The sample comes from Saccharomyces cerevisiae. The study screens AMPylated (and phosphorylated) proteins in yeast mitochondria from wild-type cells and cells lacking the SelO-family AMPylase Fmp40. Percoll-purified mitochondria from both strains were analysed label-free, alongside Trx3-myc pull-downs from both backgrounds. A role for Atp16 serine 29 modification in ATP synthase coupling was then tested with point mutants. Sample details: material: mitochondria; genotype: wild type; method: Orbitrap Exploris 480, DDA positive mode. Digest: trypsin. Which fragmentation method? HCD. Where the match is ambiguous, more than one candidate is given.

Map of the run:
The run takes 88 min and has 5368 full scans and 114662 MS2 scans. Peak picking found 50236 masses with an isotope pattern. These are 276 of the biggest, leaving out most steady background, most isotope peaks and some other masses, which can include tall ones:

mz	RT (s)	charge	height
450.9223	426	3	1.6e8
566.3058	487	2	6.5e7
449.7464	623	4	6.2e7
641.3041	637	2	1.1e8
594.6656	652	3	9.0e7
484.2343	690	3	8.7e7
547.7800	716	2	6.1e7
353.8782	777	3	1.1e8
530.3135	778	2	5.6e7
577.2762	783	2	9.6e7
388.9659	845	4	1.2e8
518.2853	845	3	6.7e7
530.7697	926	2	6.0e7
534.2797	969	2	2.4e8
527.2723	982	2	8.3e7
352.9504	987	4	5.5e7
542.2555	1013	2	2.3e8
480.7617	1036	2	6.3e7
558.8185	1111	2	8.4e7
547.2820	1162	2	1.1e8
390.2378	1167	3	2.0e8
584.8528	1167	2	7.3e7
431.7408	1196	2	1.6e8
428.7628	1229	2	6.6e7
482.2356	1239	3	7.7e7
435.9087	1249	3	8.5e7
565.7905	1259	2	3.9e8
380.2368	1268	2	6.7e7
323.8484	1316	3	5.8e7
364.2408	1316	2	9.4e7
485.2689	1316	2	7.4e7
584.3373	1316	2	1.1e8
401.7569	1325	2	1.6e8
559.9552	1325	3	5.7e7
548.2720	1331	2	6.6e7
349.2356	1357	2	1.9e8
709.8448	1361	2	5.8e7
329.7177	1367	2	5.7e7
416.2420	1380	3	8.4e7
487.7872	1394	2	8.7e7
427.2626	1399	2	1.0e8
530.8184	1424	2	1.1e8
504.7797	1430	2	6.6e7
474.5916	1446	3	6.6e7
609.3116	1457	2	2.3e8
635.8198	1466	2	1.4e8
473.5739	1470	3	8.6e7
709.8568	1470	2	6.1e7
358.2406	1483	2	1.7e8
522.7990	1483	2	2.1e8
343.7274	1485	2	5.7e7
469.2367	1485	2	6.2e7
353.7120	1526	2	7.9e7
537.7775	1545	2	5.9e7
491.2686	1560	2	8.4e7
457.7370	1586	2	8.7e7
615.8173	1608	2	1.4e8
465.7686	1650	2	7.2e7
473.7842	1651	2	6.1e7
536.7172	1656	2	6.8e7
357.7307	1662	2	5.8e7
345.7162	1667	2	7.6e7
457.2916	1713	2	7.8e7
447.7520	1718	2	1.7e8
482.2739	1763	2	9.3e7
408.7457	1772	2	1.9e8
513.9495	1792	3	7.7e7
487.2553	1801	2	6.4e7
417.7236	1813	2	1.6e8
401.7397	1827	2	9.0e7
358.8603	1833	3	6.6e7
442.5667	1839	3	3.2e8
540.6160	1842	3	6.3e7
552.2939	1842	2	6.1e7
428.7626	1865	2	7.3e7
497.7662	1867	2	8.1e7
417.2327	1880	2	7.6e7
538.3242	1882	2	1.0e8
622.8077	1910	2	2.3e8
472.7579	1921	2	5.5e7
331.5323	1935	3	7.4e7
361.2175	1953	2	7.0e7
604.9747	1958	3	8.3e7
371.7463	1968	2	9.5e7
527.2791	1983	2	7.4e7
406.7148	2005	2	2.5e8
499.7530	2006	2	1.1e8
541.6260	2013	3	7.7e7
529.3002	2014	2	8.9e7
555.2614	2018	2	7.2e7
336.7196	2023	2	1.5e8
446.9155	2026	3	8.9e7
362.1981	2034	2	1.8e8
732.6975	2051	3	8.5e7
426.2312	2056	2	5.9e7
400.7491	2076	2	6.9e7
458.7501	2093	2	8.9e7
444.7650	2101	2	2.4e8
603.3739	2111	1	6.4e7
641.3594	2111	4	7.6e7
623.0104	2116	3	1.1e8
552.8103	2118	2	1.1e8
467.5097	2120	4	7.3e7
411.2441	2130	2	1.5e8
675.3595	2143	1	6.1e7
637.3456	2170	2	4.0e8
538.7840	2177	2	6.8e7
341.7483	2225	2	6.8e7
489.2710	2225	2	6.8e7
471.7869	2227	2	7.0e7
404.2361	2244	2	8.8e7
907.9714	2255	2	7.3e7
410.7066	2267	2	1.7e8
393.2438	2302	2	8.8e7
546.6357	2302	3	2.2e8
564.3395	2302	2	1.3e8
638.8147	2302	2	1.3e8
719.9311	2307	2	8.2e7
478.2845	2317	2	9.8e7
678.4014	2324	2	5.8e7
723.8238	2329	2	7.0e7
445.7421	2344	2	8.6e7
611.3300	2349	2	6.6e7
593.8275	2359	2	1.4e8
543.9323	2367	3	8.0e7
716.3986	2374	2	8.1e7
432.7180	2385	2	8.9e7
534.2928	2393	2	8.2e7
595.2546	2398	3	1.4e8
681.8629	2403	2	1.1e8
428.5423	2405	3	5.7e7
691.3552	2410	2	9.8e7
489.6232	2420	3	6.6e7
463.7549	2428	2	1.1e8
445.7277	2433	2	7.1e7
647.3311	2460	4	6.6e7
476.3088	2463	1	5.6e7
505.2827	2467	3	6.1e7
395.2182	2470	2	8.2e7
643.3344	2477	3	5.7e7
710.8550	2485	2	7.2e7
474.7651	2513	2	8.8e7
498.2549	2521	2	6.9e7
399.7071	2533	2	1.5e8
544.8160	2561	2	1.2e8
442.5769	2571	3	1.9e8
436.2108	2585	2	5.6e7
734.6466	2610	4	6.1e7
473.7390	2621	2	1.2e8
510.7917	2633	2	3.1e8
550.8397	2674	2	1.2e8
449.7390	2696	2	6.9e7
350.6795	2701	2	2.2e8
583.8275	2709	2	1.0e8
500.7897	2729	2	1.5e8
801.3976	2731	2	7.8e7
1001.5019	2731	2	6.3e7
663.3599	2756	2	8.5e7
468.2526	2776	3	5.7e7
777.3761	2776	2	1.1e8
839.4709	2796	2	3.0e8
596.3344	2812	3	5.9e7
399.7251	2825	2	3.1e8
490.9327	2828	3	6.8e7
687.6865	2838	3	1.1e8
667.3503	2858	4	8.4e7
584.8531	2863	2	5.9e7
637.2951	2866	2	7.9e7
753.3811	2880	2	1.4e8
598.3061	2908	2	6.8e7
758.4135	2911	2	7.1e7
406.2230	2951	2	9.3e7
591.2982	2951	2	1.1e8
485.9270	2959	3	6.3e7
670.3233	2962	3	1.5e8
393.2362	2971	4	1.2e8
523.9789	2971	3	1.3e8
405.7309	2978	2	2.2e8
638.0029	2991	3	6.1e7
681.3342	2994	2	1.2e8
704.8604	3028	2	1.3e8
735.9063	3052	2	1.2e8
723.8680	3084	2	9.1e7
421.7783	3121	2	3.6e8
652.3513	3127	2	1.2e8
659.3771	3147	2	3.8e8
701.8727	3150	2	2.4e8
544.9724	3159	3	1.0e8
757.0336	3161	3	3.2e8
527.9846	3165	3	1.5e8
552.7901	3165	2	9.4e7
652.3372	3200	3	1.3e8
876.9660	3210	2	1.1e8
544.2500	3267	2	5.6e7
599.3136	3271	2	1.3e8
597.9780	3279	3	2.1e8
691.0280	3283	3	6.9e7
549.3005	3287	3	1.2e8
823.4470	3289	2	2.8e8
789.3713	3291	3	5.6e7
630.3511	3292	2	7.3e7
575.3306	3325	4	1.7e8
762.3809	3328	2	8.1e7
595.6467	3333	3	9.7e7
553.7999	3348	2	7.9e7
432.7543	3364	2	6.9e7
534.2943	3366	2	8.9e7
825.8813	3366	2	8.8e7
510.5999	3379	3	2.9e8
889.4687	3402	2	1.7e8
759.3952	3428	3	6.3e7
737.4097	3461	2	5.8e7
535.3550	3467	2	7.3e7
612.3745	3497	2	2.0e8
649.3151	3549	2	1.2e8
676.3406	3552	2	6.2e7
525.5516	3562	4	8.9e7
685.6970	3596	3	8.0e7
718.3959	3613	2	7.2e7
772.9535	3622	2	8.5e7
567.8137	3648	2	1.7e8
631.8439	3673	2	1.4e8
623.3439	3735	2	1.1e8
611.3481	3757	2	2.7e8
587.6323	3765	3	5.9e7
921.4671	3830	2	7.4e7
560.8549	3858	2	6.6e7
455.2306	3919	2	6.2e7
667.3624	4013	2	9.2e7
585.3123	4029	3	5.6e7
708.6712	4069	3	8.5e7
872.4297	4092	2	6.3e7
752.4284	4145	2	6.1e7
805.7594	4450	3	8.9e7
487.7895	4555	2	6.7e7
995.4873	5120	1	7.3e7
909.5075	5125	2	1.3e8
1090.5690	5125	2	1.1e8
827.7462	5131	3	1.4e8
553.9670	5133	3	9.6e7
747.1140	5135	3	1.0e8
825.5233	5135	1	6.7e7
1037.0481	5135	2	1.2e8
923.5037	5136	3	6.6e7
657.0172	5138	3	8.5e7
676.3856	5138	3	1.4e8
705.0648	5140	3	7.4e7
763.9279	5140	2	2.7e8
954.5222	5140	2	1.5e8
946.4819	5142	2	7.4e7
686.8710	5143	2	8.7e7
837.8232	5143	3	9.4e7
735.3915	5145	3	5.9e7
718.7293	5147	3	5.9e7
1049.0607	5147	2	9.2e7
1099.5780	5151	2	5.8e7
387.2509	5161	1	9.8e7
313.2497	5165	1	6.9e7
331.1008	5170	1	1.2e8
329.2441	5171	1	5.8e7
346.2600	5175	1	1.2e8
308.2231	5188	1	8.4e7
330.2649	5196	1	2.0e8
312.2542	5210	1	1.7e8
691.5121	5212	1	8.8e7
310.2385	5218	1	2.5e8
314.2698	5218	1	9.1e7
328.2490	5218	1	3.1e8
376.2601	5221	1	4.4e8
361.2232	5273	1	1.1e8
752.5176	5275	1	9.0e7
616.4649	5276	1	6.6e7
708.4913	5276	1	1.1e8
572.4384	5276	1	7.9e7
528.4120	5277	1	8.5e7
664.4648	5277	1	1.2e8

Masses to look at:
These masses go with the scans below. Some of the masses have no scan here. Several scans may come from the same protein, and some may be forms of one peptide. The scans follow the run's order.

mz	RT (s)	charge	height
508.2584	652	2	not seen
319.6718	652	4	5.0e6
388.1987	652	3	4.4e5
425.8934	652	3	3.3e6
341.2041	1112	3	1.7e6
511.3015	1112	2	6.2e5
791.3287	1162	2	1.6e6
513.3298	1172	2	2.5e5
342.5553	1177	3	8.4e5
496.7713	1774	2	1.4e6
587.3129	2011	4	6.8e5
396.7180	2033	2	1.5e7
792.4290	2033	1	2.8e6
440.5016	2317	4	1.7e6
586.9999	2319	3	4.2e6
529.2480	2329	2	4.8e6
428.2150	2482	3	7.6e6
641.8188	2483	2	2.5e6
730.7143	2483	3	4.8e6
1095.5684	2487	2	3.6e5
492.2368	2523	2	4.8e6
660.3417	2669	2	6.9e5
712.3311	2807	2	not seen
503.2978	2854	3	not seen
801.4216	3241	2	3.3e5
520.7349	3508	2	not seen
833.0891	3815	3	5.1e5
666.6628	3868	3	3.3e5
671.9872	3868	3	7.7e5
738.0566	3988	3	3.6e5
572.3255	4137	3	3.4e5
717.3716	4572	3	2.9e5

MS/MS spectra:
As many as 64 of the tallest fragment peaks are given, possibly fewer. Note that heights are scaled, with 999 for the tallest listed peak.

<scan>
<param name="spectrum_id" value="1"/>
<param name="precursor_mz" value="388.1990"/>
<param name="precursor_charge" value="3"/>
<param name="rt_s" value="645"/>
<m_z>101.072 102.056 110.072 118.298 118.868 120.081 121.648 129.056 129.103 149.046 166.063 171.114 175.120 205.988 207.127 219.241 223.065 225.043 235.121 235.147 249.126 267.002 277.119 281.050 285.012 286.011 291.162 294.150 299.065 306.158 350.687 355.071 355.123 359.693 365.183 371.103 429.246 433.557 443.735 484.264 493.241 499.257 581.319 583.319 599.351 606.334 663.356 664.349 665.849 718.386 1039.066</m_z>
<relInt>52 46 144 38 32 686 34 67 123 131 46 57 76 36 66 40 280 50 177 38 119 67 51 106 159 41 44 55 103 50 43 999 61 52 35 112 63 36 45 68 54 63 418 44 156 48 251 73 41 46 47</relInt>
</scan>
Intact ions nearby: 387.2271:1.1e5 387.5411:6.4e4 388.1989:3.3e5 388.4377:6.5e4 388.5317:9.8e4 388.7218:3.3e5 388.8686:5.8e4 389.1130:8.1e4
Peak identities: 102.056 -> imm(E), 110.072 -> imm(H), 120.081 -> imm(F), 175.120 -> y1, 249.126 -> a2, 277.119 -> b2, 291.162 -> y5++, 306.158 -> int(APH), 350.687 -> y6-H2O++, 359.693 -> y6++, 443.735 -> y8++, 484.264 -> y4, 499.257 -> y9-H2O++, 581.319 -> y5, 718.386 -> y6
Plausible peptides:
  FEAPHPHATR: confident, 98%
From: NAD-dependent malic enzyme, mitochondrial (MAE1, P36013)

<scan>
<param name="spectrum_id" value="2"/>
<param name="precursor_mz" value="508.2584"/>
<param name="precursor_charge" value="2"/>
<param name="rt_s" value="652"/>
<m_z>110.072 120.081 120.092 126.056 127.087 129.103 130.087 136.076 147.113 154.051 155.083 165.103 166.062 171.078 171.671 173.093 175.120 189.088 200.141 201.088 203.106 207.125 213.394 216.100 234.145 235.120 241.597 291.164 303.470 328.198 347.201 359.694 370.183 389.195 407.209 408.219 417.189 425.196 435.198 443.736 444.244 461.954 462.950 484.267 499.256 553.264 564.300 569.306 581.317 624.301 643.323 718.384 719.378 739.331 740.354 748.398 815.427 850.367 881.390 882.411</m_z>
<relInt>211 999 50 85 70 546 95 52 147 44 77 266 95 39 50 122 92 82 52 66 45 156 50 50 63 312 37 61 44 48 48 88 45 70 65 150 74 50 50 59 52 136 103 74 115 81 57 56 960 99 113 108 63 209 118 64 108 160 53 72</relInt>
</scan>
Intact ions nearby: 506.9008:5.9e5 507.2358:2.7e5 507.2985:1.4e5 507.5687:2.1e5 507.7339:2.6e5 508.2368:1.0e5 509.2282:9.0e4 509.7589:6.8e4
Compared with scan 1, the neutral mass is about 147.07 Da lighter. Recurring here: scan 1's y1, y4, y5, y5++, y6, y6++ and y8++.
Peak identities: 110.072 -> imm(H), 173.093 -> a2, 175.120 -> y1, 201.088 -> b2, 291.164 -> y5++, 347.201 -> y3, 359.694 -> y6++, 407.209 -> a4, 408.219 -> y7++, 417.189 -> b4-H2O, 435.198 -> b4, 443.736 -> y8++, 484.267 -> y4, 499.256 -> parent-H2O++, 564.300 -> y5-NH3, 581.317 -> y5, 718.384 -> y6, 740.354 -> b7, 815.427 -> y7
Plausible peptides:
  EAPHPHATR: confident, 99%
From: NAD-dependent malic enzyme, mitochondrial (MAE1, P36013)

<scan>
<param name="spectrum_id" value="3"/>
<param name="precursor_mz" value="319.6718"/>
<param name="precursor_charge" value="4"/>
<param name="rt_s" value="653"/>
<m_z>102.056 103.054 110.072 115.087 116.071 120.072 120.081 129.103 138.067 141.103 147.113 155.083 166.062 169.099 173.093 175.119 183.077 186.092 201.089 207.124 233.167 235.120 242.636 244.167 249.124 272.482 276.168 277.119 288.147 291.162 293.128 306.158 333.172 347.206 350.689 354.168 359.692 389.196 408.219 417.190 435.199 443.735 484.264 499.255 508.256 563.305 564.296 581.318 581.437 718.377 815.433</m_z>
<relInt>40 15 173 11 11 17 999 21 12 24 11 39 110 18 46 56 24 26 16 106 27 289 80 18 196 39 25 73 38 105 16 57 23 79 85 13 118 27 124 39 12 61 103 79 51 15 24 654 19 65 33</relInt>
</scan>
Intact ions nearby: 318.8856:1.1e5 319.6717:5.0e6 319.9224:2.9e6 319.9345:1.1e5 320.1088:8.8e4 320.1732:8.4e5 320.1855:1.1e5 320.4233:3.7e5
Compared with scan 1, the neutral mass is about 113.08 Da heavier. The two peak together, so the shorter may have broken off the longer in the ion source. Recurring here: scan 1's y1, y4, y5, y5++, y6, y6++ and y8++.
Peak identities: 102.056 -> imm(E), 110.072 -> imm(H), 120.081 -> imm(F), 141.103 -> int(AP-CO), 155.083 -> int(AT-H2O), 169.099 -> int(AP), 173.093 -> int(AT), 175.119 -> y1, 183.077 -> int(EA-H2O), 201.089 -> int(EA), 207.124 -> int(PH-CO), 233.167 -> a2, 235.120 -> int(PH), 242.636 -> y4++, 249.124 -> int(FE-CO), 272.482 -> y7+++, 276.168 -> y2, 277.119 -> int(FE), 291.162 -> y5++, 306.158 -> int(APH), 347.206 -> y3, 350.689 -> y6-H2O++, 359.692 -> y6++, 408.219 -> y7++, 435.199 -> int(EAPH), 443.735 -> y8++, 484.264 -> y4, 499.255 -> y9-H2O++, 508.256 -> y9++, 563.305 -> y5-H2O, 564.296 -> y5-NH3, 581.318 -> y5, 718.377 -> y6, 815.433 -> y7
Plausible peptides:
  IFEAPHPHATR: confident, 99%
From: NAD-dependent malic enzyme, mitochondrial (MAE1, P36013)

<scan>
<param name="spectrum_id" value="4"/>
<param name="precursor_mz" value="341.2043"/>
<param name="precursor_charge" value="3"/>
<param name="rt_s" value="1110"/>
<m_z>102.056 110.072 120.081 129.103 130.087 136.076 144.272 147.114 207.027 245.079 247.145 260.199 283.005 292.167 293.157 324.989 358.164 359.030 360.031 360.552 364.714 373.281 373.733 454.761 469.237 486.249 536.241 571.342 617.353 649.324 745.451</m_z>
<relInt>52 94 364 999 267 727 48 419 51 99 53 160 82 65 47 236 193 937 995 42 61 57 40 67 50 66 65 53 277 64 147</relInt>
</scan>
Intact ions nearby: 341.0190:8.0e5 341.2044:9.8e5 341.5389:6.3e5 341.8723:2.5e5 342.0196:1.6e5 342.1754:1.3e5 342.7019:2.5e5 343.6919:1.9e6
Peak identities: 102.056 -> imm(E), 129.103 -> y1-H2O, 130.087 -> y1-NH3, 136.076 -> imm(Y), 147.114 -> y1, 260.199 -> y2, 358.164 -> int(DEI), 364.714 -> y6-NH3++, 373.281 -> y3, 454.761 -> y7++, 536.241 -> int(YKDE), 617.353 -> y5, 649.324 -> b5, 745.451 -> y6
Plausible peptides:
  LYKDEIIK: confident, 99%
From: Dihydrolipoyllysine-residue succinyltransferase component of 2-oxoglutarate dehydrogenase complex, mitochondrial (KGD2, P19262)

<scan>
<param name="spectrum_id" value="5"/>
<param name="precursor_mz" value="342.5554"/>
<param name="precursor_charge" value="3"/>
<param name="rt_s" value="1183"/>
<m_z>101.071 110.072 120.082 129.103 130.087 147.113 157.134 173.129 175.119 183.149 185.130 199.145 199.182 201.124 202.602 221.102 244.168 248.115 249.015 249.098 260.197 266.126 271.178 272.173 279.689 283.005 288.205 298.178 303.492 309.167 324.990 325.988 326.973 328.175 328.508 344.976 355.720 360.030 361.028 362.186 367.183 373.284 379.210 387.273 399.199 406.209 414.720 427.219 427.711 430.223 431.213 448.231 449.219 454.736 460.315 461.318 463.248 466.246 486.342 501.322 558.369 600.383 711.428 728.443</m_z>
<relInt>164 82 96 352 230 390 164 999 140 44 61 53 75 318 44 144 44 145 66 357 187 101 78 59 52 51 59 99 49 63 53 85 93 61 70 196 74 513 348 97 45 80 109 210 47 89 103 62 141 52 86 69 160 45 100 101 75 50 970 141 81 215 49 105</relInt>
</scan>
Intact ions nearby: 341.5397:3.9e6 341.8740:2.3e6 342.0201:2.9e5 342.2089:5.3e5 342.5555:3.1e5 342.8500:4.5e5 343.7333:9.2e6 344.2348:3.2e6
Peak identities: 101.071 -> imm(Q), 157.134 -> a2, 175.119 -> y1, 185.130 -> b2, 272.173 -> y2, 355.720 -> y6-H2O++, 501.322 -> y4, 600.383 -> y5, 711.428 -> y6-NH3, 728.443 -> y6
Plausible peptides:
  LALQVTKPR: fairly confident, 90%
From: Mitochondrial Rho GTPase 1 (GEM1, P39722)
Probably co-isolated: QHLSPSLIK, charge 3, m/z 341.54; its peaks: 147.113 -> y1, 260.197 -> y2, 266.126 -> b2, 373.284 -> y3, 379.210 -> b3, 460.315 -> y4, 466.246 -> b4

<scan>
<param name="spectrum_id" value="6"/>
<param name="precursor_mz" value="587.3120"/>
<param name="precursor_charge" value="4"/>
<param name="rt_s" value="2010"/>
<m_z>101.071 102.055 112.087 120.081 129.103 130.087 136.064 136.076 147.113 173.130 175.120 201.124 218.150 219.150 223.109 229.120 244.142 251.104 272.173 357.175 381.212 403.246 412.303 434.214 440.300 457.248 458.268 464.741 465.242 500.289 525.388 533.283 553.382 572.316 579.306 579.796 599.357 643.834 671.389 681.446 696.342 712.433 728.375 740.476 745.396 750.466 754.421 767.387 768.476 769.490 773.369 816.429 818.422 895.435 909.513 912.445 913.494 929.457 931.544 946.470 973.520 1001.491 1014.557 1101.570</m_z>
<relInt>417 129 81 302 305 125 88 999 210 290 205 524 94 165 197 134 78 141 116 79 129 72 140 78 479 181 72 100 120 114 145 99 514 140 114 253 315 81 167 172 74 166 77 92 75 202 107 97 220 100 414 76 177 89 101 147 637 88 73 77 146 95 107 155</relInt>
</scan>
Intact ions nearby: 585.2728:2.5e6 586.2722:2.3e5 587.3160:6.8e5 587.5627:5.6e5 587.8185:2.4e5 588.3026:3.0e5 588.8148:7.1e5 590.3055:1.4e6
Peak identities: 101.071 -> imm(Q), 102.055 -> imm(E), 112.087 -> imm(R-NH3), 129.103 -> y1-H2O, 130.087 -> y1-NH3, 136.076 -> imm(Y), 147.113 -> y1, 201.124 -> y2-NH3, 218.150 -> y2, 223.109 -> int(SY-CO), 251.104 -> int(SY), 357.175 -> int(STPA), 381.212 -> y3, 412.303 -> a4, 434.214 -> int(PAQH), 440.300 -> b4, 457.248 -> y8++, 525.388 -> a5, 533.283 -> int(PAQHV), 553.382 -> b5, 643.834 -> y12++, 681.446 -> b6, 728.375 -> y6-NH3, 740.476 -> a7, 745.396 -> y6, 750.466 -> b7-H2O, 768.476 -> b7, 816.429 -> y7, 913.494 -> y8, 931.544 -> b8, 1001.491 -> y18-H2O++, 1101.570 -> y10
Plausible peptides:
  RGLILQSYEANSTPAQHVYAK: confident, 99%
From: NAD-dependent malic enzyme, mitochondrial (MAE1, P36013)

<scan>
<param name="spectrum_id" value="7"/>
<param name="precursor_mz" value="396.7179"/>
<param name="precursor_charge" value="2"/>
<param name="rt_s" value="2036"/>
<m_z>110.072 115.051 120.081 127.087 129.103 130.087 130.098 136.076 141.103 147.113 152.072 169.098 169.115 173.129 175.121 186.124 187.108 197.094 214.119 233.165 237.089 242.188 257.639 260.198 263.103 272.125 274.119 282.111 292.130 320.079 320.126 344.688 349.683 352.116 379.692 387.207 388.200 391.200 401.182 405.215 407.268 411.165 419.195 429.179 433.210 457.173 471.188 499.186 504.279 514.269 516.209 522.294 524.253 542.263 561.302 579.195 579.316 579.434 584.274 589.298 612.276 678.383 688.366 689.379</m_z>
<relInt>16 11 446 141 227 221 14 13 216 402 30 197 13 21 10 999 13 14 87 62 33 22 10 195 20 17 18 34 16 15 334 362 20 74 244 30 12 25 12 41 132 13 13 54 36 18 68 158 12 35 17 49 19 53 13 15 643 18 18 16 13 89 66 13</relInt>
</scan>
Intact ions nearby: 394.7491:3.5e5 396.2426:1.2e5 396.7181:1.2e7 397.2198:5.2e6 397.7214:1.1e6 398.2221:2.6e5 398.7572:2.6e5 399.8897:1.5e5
Peak identities: 120.081 -> imm(F), 129.103 -> y1-H2O, 130.087 -> y1-NH3, 147.113 -> y1, 186.124 -> a2, 197.094 -> b2-NH3, 214.119 -> b2, 242.188 -> y2-H2O, 260.198 -> y2, 263.103 -> int(DF), 272.125 -> int(VGD), 320.126 -> int(GDF), 388.200 -> parent-NH3++, 407.268 -> y3, 419.195 -> int(VGDF), 433.210 -> int(GDFI), 504.279 -> y4-H2O, 516.209 -> b5-NH3, 522.294 -> y4, 561.302 -> y5-H2O, 579.316 -> y5, 678.383 -> y6
Plausible peptides:
  NVGDFIK: confident, 99%
From: Dihydrolipoyllysine-residue succinyltransferase component of 2-oxoglutarate dehydrogenase complex, mitochondrial (KGD2, P19262)

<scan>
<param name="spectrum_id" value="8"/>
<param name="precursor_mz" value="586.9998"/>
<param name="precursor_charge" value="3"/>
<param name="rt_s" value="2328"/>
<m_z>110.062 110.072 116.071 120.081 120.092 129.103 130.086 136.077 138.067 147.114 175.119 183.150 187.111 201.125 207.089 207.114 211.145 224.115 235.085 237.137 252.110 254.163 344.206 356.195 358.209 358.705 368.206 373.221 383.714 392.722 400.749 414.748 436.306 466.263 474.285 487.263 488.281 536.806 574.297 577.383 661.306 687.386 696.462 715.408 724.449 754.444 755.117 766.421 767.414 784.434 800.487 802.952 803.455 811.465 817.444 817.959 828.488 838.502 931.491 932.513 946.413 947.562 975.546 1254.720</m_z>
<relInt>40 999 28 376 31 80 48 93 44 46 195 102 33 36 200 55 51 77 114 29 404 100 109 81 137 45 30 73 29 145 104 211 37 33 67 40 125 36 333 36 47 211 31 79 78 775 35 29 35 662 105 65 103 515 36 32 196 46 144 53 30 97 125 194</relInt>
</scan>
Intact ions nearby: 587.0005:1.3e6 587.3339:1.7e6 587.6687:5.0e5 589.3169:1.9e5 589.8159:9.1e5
Peak identities: 110.072 -> imm(H), 120.081 -> imm(F), 175.119 -> y1, 183.150 -> int(PI-CO), 187.111 -> y3++, 201.125 -> int(LS), 211.145 -> int(PI), 224.115 -> a2, 235.085 -> b2-NH3, 252.110 -> b2, 254.163 -> int(PR), 356.195 -> y3-NH3, 358.209 -> b6++, 368.206 -> int(NPR), 373.221 -> y3, 383.714 -> y7-H2O++, 392.722 -> y7++, 414.748 -> b7++, 487.263 -> y4, 488.281 -> b8++, 536.806 -> b9++, 574.297 -> y5, 577.383 -> int(PRPII), 687.386 -> y6, 715.408 -> b6, 724.449 -> int(PRPIIF), 754.444 -> y13++, 766.421 -> y7-H2O, 767.414 -> y7-NH3, 784.434 -> y7, 800.487 -> a7, 802.952 -> y14-NH3++, 803.455 -> y14-NH3++ isotope, 811.465 -> y14++, 828.488 -> b7, 931.491 -> y8, 947.562 -> a8, 975.546 -> b8, 1254.720 -> y11
Plausible peptides:
  HNPRPIIFPLSNPTR: confident, 99%
From: NAD-dependent malic enzyme, mitochondrial (MAE1, P36013)

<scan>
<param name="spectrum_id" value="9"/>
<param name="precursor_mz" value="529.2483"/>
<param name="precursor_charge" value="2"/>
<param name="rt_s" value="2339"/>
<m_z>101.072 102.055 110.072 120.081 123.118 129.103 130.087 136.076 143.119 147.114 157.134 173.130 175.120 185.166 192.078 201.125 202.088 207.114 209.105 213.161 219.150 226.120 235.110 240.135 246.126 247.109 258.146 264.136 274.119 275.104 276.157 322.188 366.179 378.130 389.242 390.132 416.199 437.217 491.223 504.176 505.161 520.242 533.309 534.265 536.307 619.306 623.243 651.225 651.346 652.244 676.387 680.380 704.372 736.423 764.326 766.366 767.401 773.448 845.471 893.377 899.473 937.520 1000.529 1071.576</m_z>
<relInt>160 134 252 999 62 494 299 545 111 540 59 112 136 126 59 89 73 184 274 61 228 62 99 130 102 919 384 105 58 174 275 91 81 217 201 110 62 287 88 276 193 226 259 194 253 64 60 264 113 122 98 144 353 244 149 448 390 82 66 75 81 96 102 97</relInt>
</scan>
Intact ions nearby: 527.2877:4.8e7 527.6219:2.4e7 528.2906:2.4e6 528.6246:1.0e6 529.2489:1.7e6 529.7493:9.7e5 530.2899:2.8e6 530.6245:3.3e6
Peak identities: 101.072 -> a1, 102.055 -> imm(E), 120.081 -> imm(F), 129.103 -> y1-H2O, 130.087 -> y1-NH3, 136.076 -> imm(Y), 147.114 -> y1, 258.146 -> y2-H2O, 264.136 -> a2, 274.119 -> b2-H2O, 275.104 -> b2-NH3, 276.157 -> y2, 378.130 -> int(DDF), 389.242 -> y3, 390.132 -> b3-NH3, 504.176 -> b4-H2O, 505.161 -> b4-NH3, 520.242 -> parent-H2O++, 536.307 -> y4, 764.326 -> b6-H2O, 766.366 -> y6, 893.377 -> b7-H2O
Plausible peptides:
  QYDDFLEK: confident, 99%
From: NAD-dependent malic enzyme, mitochondrial (MAE1, P36013)

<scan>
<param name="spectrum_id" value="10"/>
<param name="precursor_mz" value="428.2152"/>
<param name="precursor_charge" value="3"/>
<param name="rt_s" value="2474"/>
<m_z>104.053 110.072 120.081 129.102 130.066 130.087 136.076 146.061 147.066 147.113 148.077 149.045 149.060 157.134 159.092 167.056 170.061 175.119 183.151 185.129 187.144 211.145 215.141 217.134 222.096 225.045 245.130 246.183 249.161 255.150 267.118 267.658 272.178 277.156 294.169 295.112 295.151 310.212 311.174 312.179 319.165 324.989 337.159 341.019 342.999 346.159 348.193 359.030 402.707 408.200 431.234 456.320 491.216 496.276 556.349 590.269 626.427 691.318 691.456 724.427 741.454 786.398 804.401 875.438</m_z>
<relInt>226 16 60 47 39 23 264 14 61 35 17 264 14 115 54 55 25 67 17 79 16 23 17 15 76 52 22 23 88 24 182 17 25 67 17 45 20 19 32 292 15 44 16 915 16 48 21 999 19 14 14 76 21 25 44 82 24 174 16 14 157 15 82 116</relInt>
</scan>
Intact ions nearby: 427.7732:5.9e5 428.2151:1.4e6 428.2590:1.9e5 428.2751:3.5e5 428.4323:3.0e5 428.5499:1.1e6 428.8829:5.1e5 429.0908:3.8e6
Peak identities: 104.053 -> imm(M), 110.072 -> imm(H), 136.076 -> imm(Y), 148.077 -> y2-NH3++, 175.119 -> y1, 267.118 -> a2, 294.169 -> y2-H2O, 295.112 -> b2, 295.151 -> y2-NH3, 312.179 -> y2, 337.159 -> y5-H2O++, 346.159 -> y5++, 348.193 -> int(YLA), 402.707 -> y6++, 408.200 -> b3, 590.269 -> y4, 691.318 -> y5, 786.398 -> y6-H2O, 804.401 -> y6, 875.438 -> y7
Plausible peptides:
  MYLALTYDHR: confident, 99%
From: Dihydrolipoyllysine-residue succinyltransferase component of 2-oxoglutarate dehydrogenase complex, mitochondrial (KGD2, P19262)

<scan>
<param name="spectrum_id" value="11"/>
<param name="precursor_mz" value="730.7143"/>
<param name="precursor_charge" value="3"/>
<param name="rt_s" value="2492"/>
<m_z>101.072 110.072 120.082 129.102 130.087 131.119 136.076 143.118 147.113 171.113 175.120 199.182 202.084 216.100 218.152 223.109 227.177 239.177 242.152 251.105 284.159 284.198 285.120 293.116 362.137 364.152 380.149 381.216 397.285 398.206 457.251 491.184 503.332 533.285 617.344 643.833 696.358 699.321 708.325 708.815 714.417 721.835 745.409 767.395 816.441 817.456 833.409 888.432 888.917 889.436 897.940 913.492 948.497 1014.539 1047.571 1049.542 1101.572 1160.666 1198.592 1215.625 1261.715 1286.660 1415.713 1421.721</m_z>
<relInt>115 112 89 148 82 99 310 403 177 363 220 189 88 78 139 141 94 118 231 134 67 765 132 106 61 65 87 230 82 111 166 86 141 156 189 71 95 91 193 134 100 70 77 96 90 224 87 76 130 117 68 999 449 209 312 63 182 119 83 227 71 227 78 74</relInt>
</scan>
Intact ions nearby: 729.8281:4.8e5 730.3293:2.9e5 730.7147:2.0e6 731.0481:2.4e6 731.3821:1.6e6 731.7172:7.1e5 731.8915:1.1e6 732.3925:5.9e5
Against scan 6, the neutral mass is about 156.10 Da lighter. Shared peaks include that scan's y2, y3, y6, y7, y8, y8++, y10 and y12++. Shifted by that mass: scan 6's b4 to 284.198 (b3 here), b5 to 397.285 (b4 here).
Peak identities: 101.072 -> imm(Q), 110.072 -> imm(H), 129.102 -> y1-H2O, 130.087 -> y1-NH3, 136.076 -> imm(Y), 143.118 -> a2, 147.113 -> y1, 171.113 -> b2, 199.182 -> int(LI-CO), 202.084 -> int(NS), 216.100 -> int(QS), 218.152 -> y2, 223.109 -> int(SY-CO), 227.177 -> int(LI), 242.152 -> int(LQ), 251.105 -> int(SY), 284.198 -> b3, 293.116 -> int(YE), 362.137 -> int(SYE-H2O), 364.152 -> int(YEA), 380.149 -> int(SYE), 381.216 -> y3, 397.285 -> b4, 398.206 -> int(TPAQ), 457.251 -> y8++, 533.285 -> int(PAQHV), 617.344 -> y5, 643.833 -> y12++, 745.409 -> y6, 816.441 -> y7, 833.409 -> y15++, 888.432 -> y16-H2O++, 888.917 -> y16-NH3++, 913.492 -> y8, 1014.539 -> y9, 1101.572 -> y10, 1198.592 -> y11-NH3, 1215.625 -> y11, 1286.660 -> y12, 1415.713 -> y13
Plausible peptides:
  GLILQSYEANSTPAQHVYAK: confident, 99%
From: NAD-dependent malic enzyme, mitochondrial (MAE1, P36013)

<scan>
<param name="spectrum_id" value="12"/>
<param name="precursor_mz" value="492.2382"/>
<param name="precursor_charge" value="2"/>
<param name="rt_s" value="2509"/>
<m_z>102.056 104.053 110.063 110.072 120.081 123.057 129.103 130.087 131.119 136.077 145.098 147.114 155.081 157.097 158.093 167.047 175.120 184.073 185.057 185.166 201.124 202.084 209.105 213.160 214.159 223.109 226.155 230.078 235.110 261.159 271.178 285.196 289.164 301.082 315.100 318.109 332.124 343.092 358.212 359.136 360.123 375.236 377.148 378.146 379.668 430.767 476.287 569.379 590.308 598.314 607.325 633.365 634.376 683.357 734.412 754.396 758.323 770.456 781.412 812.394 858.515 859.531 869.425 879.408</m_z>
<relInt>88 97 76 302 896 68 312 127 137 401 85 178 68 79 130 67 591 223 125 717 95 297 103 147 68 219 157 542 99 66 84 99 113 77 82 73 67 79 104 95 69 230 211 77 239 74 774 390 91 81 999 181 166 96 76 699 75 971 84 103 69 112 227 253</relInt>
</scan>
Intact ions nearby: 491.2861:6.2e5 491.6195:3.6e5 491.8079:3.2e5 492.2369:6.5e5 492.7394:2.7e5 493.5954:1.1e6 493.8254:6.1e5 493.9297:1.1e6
Peak identities: 104.053 -> imm(M), 120.081 -> imm(F), 158.093 -> y1-NH3, 175.120 -> y1, 201.124 -> int(SL), 202.084 -> a2, 230.078 -> b2, 271.178 -> y2-NH3, 358.212 -> y3-NH3, 359.136 -> b3-H2O, 360.123 -> b3-NH3, 375.236 -> y3, 377.148 -> b3, 476.287 -> y4, 607.325 -> y5, 754.396 -> y6, 869.425 -> y7
Plausible peptides:
  NDFMTSLR: confident, 99%
From: NAD-dependent malic enzyme, mitochondrial (MAE1, P36013)

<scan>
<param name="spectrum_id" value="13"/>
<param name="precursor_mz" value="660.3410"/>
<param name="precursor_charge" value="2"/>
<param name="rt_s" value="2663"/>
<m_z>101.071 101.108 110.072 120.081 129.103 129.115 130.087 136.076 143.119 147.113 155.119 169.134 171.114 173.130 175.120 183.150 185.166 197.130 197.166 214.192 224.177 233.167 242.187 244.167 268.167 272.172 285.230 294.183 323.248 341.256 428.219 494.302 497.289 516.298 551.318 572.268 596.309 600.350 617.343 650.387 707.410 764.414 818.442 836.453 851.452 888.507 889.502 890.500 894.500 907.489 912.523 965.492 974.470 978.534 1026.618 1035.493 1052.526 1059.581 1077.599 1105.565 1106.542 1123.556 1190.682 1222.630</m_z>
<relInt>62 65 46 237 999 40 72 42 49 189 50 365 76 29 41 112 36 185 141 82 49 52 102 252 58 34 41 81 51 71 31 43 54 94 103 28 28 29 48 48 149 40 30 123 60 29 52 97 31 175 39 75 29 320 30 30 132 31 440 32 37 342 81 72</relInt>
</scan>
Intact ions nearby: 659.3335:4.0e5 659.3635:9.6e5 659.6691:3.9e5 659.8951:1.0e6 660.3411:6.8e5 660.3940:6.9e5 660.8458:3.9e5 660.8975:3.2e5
Peak identities: 120.081 -> imm(F), 129.115 -> imm(R), 169.134 -> a2, 175.120 -> y1, 197.130 -> b2, 268.167 -> b3, 272.172 -> y2, 516.298 -> y4, 617.343 -> y5, 764.414 -> y6, 851.452 -> y7, 965.492 -> y8, 1035.493 -> y9-NH3, 1052.526 -> y9, 1105.565 -> y10-H2O, 1106.542 -> y10-NH3, 1123.556 -> y10, 1222.630 -> y11
Plausible peptides:
  PVASNSFTPFPR: confident, 99%
From: Dihydrolipoyllysine-residue succinyltransferase component of 2-oxoglutarate dehydrogenase complex, mitochondrial (KGD2, P19262)

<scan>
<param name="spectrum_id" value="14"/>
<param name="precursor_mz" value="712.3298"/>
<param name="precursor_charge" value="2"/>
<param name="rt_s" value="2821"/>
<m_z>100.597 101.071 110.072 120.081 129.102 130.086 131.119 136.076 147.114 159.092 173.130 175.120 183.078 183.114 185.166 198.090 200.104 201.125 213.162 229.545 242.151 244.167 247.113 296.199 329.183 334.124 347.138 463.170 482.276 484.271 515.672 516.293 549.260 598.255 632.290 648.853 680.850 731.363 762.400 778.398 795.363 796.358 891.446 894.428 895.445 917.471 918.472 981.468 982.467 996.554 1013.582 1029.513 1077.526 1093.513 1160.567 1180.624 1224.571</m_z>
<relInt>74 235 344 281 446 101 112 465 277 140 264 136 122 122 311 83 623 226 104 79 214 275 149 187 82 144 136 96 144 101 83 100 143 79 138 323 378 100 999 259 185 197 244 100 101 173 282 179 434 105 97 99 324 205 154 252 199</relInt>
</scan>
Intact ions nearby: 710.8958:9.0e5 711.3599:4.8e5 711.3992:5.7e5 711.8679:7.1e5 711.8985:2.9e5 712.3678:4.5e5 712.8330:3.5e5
Peak identities: 101.071 -> imm(Q), 136.076 -> imm(Y), 159.092 -> imm(W), 183.078 -> b2-NH3, 200.104 -> b2, 247.113 -> y2, 347.138 -> b3, 463.170 -> int(M(+15.99)WE), 516.293 -> int(PVYR), 549.260 -> y4-NH3, 762.400 -> y6, 891.446 -> y7, 1077.526 -> y8, 1160.567 -> y9-CH4SO, 1224.571 -> y9
Plausible peptides:
  AQM(+15.99)WEPVYRPM: confident, 98%
From: NAD-dependent malic enzyme, mitochondrial (MAE1, P36013)

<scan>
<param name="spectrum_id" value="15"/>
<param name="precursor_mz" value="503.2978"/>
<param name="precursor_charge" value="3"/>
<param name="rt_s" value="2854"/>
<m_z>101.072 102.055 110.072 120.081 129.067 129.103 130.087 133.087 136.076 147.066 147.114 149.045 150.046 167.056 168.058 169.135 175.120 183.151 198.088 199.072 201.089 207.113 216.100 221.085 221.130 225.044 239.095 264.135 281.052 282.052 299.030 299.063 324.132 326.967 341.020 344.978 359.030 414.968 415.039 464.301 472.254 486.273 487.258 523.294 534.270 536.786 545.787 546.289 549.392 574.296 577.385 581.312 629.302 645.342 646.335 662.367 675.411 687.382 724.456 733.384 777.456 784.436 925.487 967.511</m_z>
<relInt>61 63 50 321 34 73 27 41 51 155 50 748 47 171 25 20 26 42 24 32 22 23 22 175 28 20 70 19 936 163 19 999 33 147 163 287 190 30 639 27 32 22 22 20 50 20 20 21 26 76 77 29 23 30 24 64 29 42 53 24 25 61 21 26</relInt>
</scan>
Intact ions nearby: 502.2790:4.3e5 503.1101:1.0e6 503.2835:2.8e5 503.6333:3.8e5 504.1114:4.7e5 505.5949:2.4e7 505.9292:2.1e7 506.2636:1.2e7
Relative to scan 8, the neutral mass is about 251.11 Da lighter. The peaks in common include that scan's y1, y5, y6 and y7. Shifted by that mass: that scan's b6 to 464.301 (b4 here), b7 to 577.385 (b5 here), b8 to 724.456 (b6 here).
Peak identities: 120.081 -> imm(F), 175.120 -> y1, 464.301 -> b4, 549.392 -> a5, 574.296 -> y5, 577.385 -> b5, 687.382 -> y6, 724.456 -> b6, 784.436 -> y7
Plausible peptides:
  PRPIIFPLSNPTR: fairly confident, 90%
From: NAD-dependent malic enzyme, mitochondrial (MAE1, P36013)

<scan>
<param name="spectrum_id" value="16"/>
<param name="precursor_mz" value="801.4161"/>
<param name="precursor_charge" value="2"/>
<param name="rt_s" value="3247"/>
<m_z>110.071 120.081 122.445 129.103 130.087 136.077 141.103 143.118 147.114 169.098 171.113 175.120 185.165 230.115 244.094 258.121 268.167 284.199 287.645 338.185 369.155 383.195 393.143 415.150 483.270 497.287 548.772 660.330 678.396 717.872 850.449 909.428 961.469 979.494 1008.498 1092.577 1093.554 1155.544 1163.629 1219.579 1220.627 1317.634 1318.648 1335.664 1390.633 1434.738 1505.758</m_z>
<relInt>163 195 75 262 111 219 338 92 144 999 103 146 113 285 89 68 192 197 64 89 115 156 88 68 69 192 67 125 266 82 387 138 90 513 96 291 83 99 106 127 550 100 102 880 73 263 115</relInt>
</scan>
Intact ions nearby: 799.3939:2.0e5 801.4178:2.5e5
Peak identities: 136.077 -> imm(Y), 141.103 -> a2, 143.118 -> int(AV-CO), 169.098 -> b2, 171.113 -> int(AV), 175.120 -> y1, 244.094 -> int(DQ), 268.167 -> b3, 338.185 -> y2, 678.396 -> y5, 850.449 -> y7, 961.469 -> y8-H2O, 979.494 -> y8, 1092.577 -> y9, 1163.629 -> y10, 1220.627 -> y11, 1317.634 -> y12-NH3, 1318.648 -> y12-NH3 isotope
Plausible peptides:
  PAVNGAIEGDQIVYR: fairly confident, 90%
From: Dihydrolipoyllysine-residue succinyltransferase component of 2-oxoglutarate dehydrogenase complex, mitochondrial (KGD2, P19262)

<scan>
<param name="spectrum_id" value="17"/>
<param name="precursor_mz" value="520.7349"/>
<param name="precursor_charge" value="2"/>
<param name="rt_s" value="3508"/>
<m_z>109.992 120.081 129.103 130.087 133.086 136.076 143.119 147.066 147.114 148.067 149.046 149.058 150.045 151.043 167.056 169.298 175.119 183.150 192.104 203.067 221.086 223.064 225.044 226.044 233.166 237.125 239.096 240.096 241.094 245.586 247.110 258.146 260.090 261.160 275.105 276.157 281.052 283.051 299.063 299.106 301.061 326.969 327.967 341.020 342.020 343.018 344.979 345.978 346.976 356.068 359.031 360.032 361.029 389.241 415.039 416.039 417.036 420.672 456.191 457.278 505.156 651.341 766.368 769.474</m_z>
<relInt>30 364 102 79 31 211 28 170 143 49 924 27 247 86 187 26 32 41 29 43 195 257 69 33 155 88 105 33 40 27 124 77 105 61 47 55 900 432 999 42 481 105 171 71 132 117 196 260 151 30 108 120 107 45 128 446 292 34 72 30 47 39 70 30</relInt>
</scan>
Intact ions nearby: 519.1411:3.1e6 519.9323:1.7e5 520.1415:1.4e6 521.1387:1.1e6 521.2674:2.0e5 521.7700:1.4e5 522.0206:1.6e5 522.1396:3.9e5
Against scan 9, the neutral mass is about 17.03 Da lighter. Recurring here: scan 9's y1, y2, y3 and y6.
Peak identities: 120.081 -> imm(F), 129.103 -> y1-H2O, 130.087 -> y1-NH3, 136.076 -> imm(Y), 147.114 -> y1, 247.110 -> a2, 258.146 -> y2-H2O, 275.105 -> b2, 276.157 -> y2, 389.241 -> y3, 505.156 -> b4, 651.341 -> y5, 766.368 -> y6
Plausible peptides:
  (-17.03)-QYDDFLEK: fairly confident, 90%
From: NAD-dependent malic enzyme, mitochondrial (MAE1, P36013)

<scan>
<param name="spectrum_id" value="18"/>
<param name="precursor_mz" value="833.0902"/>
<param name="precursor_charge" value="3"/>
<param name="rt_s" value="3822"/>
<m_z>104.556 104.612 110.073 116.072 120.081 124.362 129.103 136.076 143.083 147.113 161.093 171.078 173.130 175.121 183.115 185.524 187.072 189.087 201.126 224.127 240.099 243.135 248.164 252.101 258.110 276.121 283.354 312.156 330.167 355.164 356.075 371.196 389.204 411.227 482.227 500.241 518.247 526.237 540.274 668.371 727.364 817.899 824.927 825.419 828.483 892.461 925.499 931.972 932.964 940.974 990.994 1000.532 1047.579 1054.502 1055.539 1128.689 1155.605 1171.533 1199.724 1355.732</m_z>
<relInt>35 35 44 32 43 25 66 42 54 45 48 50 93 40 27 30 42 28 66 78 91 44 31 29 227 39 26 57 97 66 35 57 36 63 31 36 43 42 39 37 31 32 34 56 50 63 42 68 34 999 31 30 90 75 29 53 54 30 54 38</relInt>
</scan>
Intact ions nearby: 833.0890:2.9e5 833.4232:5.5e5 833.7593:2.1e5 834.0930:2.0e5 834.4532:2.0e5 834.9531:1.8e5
Peak identities: 116.072 -> y2-NH3++, 129.103 -> y1-H2O, 136.076 -> imm(Y), 147.113 -> y1, 161.093 -> a2, 171.078 -> b2-H2O, 173.130 -> int(SI-CO), 183.115 -> int(SI-H2O), 187.072 -> int(EG), 189.087 -> b2, 201.126 -> int(SI), 243.135 -> int(IE), 248.164 -> y2, 258.110 -> b3-H2O, 276.121 -> b3, 312.156 -> int(SIE-H2O), 330.167 -> int(SIE), 371.196 -> b4-H2O, 389.204 -> b4, 411.227 -> y3, 500.241 -> b5-H2O, 518.247 -> b5, 526.237 -> int(PPMAE), 540.274 -> y4, 668.371 -> y5, 892.461 -> y16++, 925.499 -> y8, 931.972 -> y17-H2O++, 940.974 -> y17++, 1155.605 -> y10, 1355.732 -> y12
Plausible peptides:
  STSIEVPPMAESLTEGSLKEYTK: confident, 99%
From: Dihydrolipoyllysine-residue succinyltransferase component of 2-oxoglutarate dehydrogenase complex, mitochondrial (KGD2, P19262)

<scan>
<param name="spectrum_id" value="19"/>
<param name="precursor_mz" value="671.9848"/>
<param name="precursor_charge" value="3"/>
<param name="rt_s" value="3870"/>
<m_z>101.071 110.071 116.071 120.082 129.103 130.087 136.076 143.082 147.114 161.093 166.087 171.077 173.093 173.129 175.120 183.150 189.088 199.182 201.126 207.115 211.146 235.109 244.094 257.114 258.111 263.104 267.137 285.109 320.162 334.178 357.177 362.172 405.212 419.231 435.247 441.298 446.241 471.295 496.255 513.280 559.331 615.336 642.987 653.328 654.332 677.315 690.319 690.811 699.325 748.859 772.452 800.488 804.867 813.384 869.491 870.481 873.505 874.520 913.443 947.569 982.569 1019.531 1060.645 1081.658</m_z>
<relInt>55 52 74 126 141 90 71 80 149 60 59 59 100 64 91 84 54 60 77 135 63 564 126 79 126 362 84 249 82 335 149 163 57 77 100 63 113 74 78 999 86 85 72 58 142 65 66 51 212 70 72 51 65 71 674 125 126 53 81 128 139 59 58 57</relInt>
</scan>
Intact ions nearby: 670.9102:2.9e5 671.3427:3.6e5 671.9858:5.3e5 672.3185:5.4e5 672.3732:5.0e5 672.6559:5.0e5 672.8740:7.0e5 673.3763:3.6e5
Peak identities: 129.103 -> y1-H2O, 130.087 -> y1-NH3, 147.114 -> y1, 161.093 -> a2, 171.077 -> b2-H2O, 189.088 -> b2, 258.111 -> b3-H2O, 690.319 -> y13-H2O++, 690.811 -> y13-NH3++, 699.325 -> y13++, 748.859 -> y14++, 804.867 -> y15-NH3++, 813.384 -> y15++, 913.443 -> y17++
Plausible peptides:
  STSIEVPPMAESLTEGSLK + a calcium ion in place of two protons (+37.947 Da) (site open): tentative, 40%
From: Dihydrolipoyllysine-residue succinyltransferase component of 2-oxoglutarate dehydrogenase complex, mitochondrial (KGD2, P19262), if the peptide is right

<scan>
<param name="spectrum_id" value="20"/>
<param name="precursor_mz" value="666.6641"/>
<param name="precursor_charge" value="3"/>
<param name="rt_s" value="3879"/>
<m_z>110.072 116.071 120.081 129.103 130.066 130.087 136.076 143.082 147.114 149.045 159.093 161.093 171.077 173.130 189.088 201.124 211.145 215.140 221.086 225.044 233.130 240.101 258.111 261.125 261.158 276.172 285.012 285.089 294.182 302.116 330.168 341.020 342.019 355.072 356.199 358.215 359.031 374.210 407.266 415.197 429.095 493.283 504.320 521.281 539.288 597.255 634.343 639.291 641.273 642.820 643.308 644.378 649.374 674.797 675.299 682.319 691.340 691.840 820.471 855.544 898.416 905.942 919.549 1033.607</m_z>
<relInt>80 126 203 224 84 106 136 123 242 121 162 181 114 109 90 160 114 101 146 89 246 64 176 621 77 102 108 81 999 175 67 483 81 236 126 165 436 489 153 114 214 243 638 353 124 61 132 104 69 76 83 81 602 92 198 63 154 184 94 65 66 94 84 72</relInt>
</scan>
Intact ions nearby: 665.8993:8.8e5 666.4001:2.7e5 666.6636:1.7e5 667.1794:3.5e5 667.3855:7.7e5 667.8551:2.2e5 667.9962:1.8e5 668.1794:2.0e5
Peak identities: 129.103 -> y1-H2O, 130.087 -> y1-NH3, 147.114 -> y1, 161.093 -> a2, 171.077 -> b2-H2O, 189.088 -> b2, 258.111 -> b3-H2O, 634.343 -> y6, 642.820 -> y12++, 691.340 -> y13++, 691.840 -> y13++ isotope
Plausible peptides:
  STSIEVPPMAESLTEGSLK, carrying a sodium ion in place of a proton (+21.982 Da) at an undetermined site: tentative, 40%
From: Dihydrolipoyllysine-residue succinyltransferase component of 2-oxoglutarate dehydrogenase complex, mitochondrial (KGD2, P19262), if the peptide is right

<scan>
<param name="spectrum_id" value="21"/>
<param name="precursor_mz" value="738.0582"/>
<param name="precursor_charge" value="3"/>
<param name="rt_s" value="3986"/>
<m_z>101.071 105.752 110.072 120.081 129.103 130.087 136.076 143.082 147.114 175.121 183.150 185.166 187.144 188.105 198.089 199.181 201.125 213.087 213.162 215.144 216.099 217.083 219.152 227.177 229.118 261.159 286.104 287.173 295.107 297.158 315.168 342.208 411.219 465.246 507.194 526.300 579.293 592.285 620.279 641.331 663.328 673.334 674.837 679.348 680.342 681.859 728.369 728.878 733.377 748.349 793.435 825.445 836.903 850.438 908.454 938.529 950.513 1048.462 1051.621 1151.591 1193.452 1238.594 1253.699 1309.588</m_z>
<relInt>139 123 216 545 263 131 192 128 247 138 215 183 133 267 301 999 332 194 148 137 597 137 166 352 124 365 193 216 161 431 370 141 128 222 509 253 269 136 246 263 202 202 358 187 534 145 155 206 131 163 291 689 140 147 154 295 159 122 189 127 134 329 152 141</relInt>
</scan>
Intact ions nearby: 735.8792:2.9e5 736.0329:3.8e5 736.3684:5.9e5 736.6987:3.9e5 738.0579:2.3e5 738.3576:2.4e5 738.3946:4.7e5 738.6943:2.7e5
Peak identities: 110.072 -> imm(H), 129.103 -> y1-H2O, 130.087 -> y1-NH3, 147.114 -> y1, 188.105 -> a2, 198.089 -> b2-H2O, 216.099 -> b2, 287.173 -> a3, 297.158 -> b3-H2O, 315.168 -> b3, 411.219 -> b4-NH3, 526.300 -> y4, 641.331 -> y5, 728.369 -> y13++, 825.445 -> y7, 938.529 -> y8, 1051.621 -> y9
Plausible peptides:
  NTVLIDTSDSDLIALDHELK: fairly confident, 90%
From: Mitochondrial Rho GTPase 1 (GEM1, P39722)

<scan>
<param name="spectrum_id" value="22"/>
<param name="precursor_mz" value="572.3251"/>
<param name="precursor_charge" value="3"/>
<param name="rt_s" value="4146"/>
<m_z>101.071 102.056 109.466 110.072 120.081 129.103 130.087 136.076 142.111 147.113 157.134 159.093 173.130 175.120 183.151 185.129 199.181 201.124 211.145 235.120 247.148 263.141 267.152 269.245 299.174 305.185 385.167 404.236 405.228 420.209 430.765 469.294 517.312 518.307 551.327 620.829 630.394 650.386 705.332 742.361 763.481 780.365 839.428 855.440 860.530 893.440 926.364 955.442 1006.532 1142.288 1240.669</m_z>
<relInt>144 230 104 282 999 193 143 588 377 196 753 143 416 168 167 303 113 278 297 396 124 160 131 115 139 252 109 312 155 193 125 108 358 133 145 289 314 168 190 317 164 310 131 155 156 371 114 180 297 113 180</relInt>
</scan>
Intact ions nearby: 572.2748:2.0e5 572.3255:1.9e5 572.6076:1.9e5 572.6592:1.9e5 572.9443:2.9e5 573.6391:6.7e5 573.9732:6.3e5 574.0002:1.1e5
Peak identities: 101.071 -> imm(Q), 110.072 -> imm(H), 120.081 -> imm(F), 129.103 -> y1-H2O, 130.087 -> y1-NH3, 147.113 -> y1, 305.185 -> y3, 430.765 -> y8++, 551.327 -> y5, 650.386 -> y6, 742.361 -> b6, 763.481 -> y7, 855.440 -> b7, 860.530 -> y8
Plausible peptides:
  FTHLQDLPLVFVASK: confident, 99%
From: Mitochondrial Rho GTPase 1 (GEM1, P39722)

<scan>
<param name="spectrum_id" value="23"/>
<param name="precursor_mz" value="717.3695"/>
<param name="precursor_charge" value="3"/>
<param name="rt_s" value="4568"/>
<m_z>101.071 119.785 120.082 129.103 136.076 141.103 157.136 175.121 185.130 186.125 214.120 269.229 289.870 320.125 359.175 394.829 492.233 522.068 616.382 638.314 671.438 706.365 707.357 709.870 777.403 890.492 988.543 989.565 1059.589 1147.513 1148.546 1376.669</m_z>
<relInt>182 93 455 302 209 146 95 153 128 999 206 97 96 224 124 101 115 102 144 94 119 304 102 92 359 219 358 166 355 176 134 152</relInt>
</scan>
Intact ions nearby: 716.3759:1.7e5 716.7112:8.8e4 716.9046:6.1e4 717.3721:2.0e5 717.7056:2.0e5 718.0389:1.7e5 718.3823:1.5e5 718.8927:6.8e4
Peak identities: 120.082 -> imm(F), 129.103 -> y1-H2O, 157.136 -> int(LA-CO), 185.130 -> int(LA), 186.125 -> a2, 214.120 -> b2, 320.125 -> int(GDF), 492.233 -> y4, 706.365 -> y6, 777.403 -> y7, 890.492 -> y8
Plausible peptides:
  NVGDFIKEDELLATIETDK: fairly confident, 90%
From: Dihydrolipoyllysine-residue succinyltransferase component of 2-oxoglutarate dehydrogenase complex, mitochondrial (KGD2, P19262)

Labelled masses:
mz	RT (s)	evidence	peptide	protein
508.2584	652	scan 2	EAPHPHATR	MAE1
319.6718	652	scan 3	IFEAPHPHATR	MAE1
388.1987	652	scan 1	FEAPHPHATR	MAE1
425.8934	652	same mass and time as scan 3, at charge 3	IFEAPHPHATR	MAE1
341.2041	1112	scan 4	LYKDEIIK	KGD2
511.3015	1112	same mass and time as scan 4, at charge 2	LYKDEIIK	KGD2
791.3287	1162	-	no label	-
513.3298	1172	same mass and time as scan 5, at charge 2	LALQVTKPR	GEM1
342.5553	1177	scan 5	LALQVTKPR	GEM1
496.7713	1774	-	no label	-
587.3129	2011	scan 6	RGLILQSYEANSTPAQHVYAK	MAE1
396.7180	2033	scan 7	NVGDFIK	KGD2
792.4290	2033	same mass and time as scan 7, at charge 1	NVGDFIK	KGD2
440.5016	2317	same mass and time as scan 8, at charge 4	HNPRPIIFPLSNPTR	MAE1
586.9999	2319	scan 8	HNPRPIIFPLSNPTR	MAE1
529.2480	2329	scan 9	QYDDFLEK	MAE1
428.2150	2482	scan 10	MYLALTYDHR	KGD2
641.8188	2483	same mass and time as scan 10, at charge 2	MYLALTYDHR	KGD2
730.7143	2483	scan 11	GLILQSYEANSTPAQHVYAK	MAE1
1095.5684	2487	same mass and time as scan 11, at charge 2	GLILQSYEANSTPAQHVYAK	MAE1
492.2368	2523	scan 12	NDFMTSLR	MAE1
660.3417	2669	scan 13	PVASNSFTPFPR	KGD2
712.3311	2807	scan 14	AQM(+15.99)WEPVYRPM	MAE1
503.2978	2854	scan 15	PRPIIFPLSNPTR	MAE1
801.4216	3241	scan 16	PAVNGAIEGDQIVYR	KGD2
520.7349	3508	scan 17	(-17.03)-QYDDFLEK	MAE1
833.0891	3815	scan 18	STSIEVPPMAESLTEGSLKEYTK	KGD2
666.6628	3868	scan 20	STSIEVPPMAESLTEGSLK with a sodium ion in place of a proton (+21.982 Da) (unlocalised) (only a guess)	KGD2, if the peptide is right
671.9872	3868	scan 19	STSIEVPPMAESLTEGSLK with a calcium ion in place of two protons (+37.947 Da); the site is not settled (only a guess)	KGD2, if the peptide is right
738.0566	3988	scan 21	NTVLIDTSDSDLIALDHELK	GEM1
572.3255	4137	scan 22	FTHLQDLPLVFVASK	GEM1
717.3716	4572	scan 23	NVGDFIKEDELLATIETDK	KGD2

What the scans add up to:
- Scans 1, 2, 3, 6, 8, 9, 11, 12, 14, 15 and 17: 10 peptides of NAD-dependent malic enzyme, mitochondrial (MAE1, P36013). These scans cover residues 77-87, 157-164, 306-313, 422-442, 488-502 and 645-655 of its 669 residues.
- Scans 4, 7, 10, 13, 16, 18 and 23: 7 peptides of Dihydrolipoyllysine-residue succinyltransferase component of 2-oxoglutarate dehydrogenase complex, mitochondrial (KGD2, P19262). These scans cover residues 73-114, 222-233, 278-285, 309-323 and 427-436 of its 463 residues. Scans 19 and 20 may belong here too.
- Scans 5, 21 and 22: 3 peptides of Mitochondrial Rho GTPase 1 (GEM1, P39722). These scans cover residues 57-76, 421-429 and 547-561 of its 662 residues.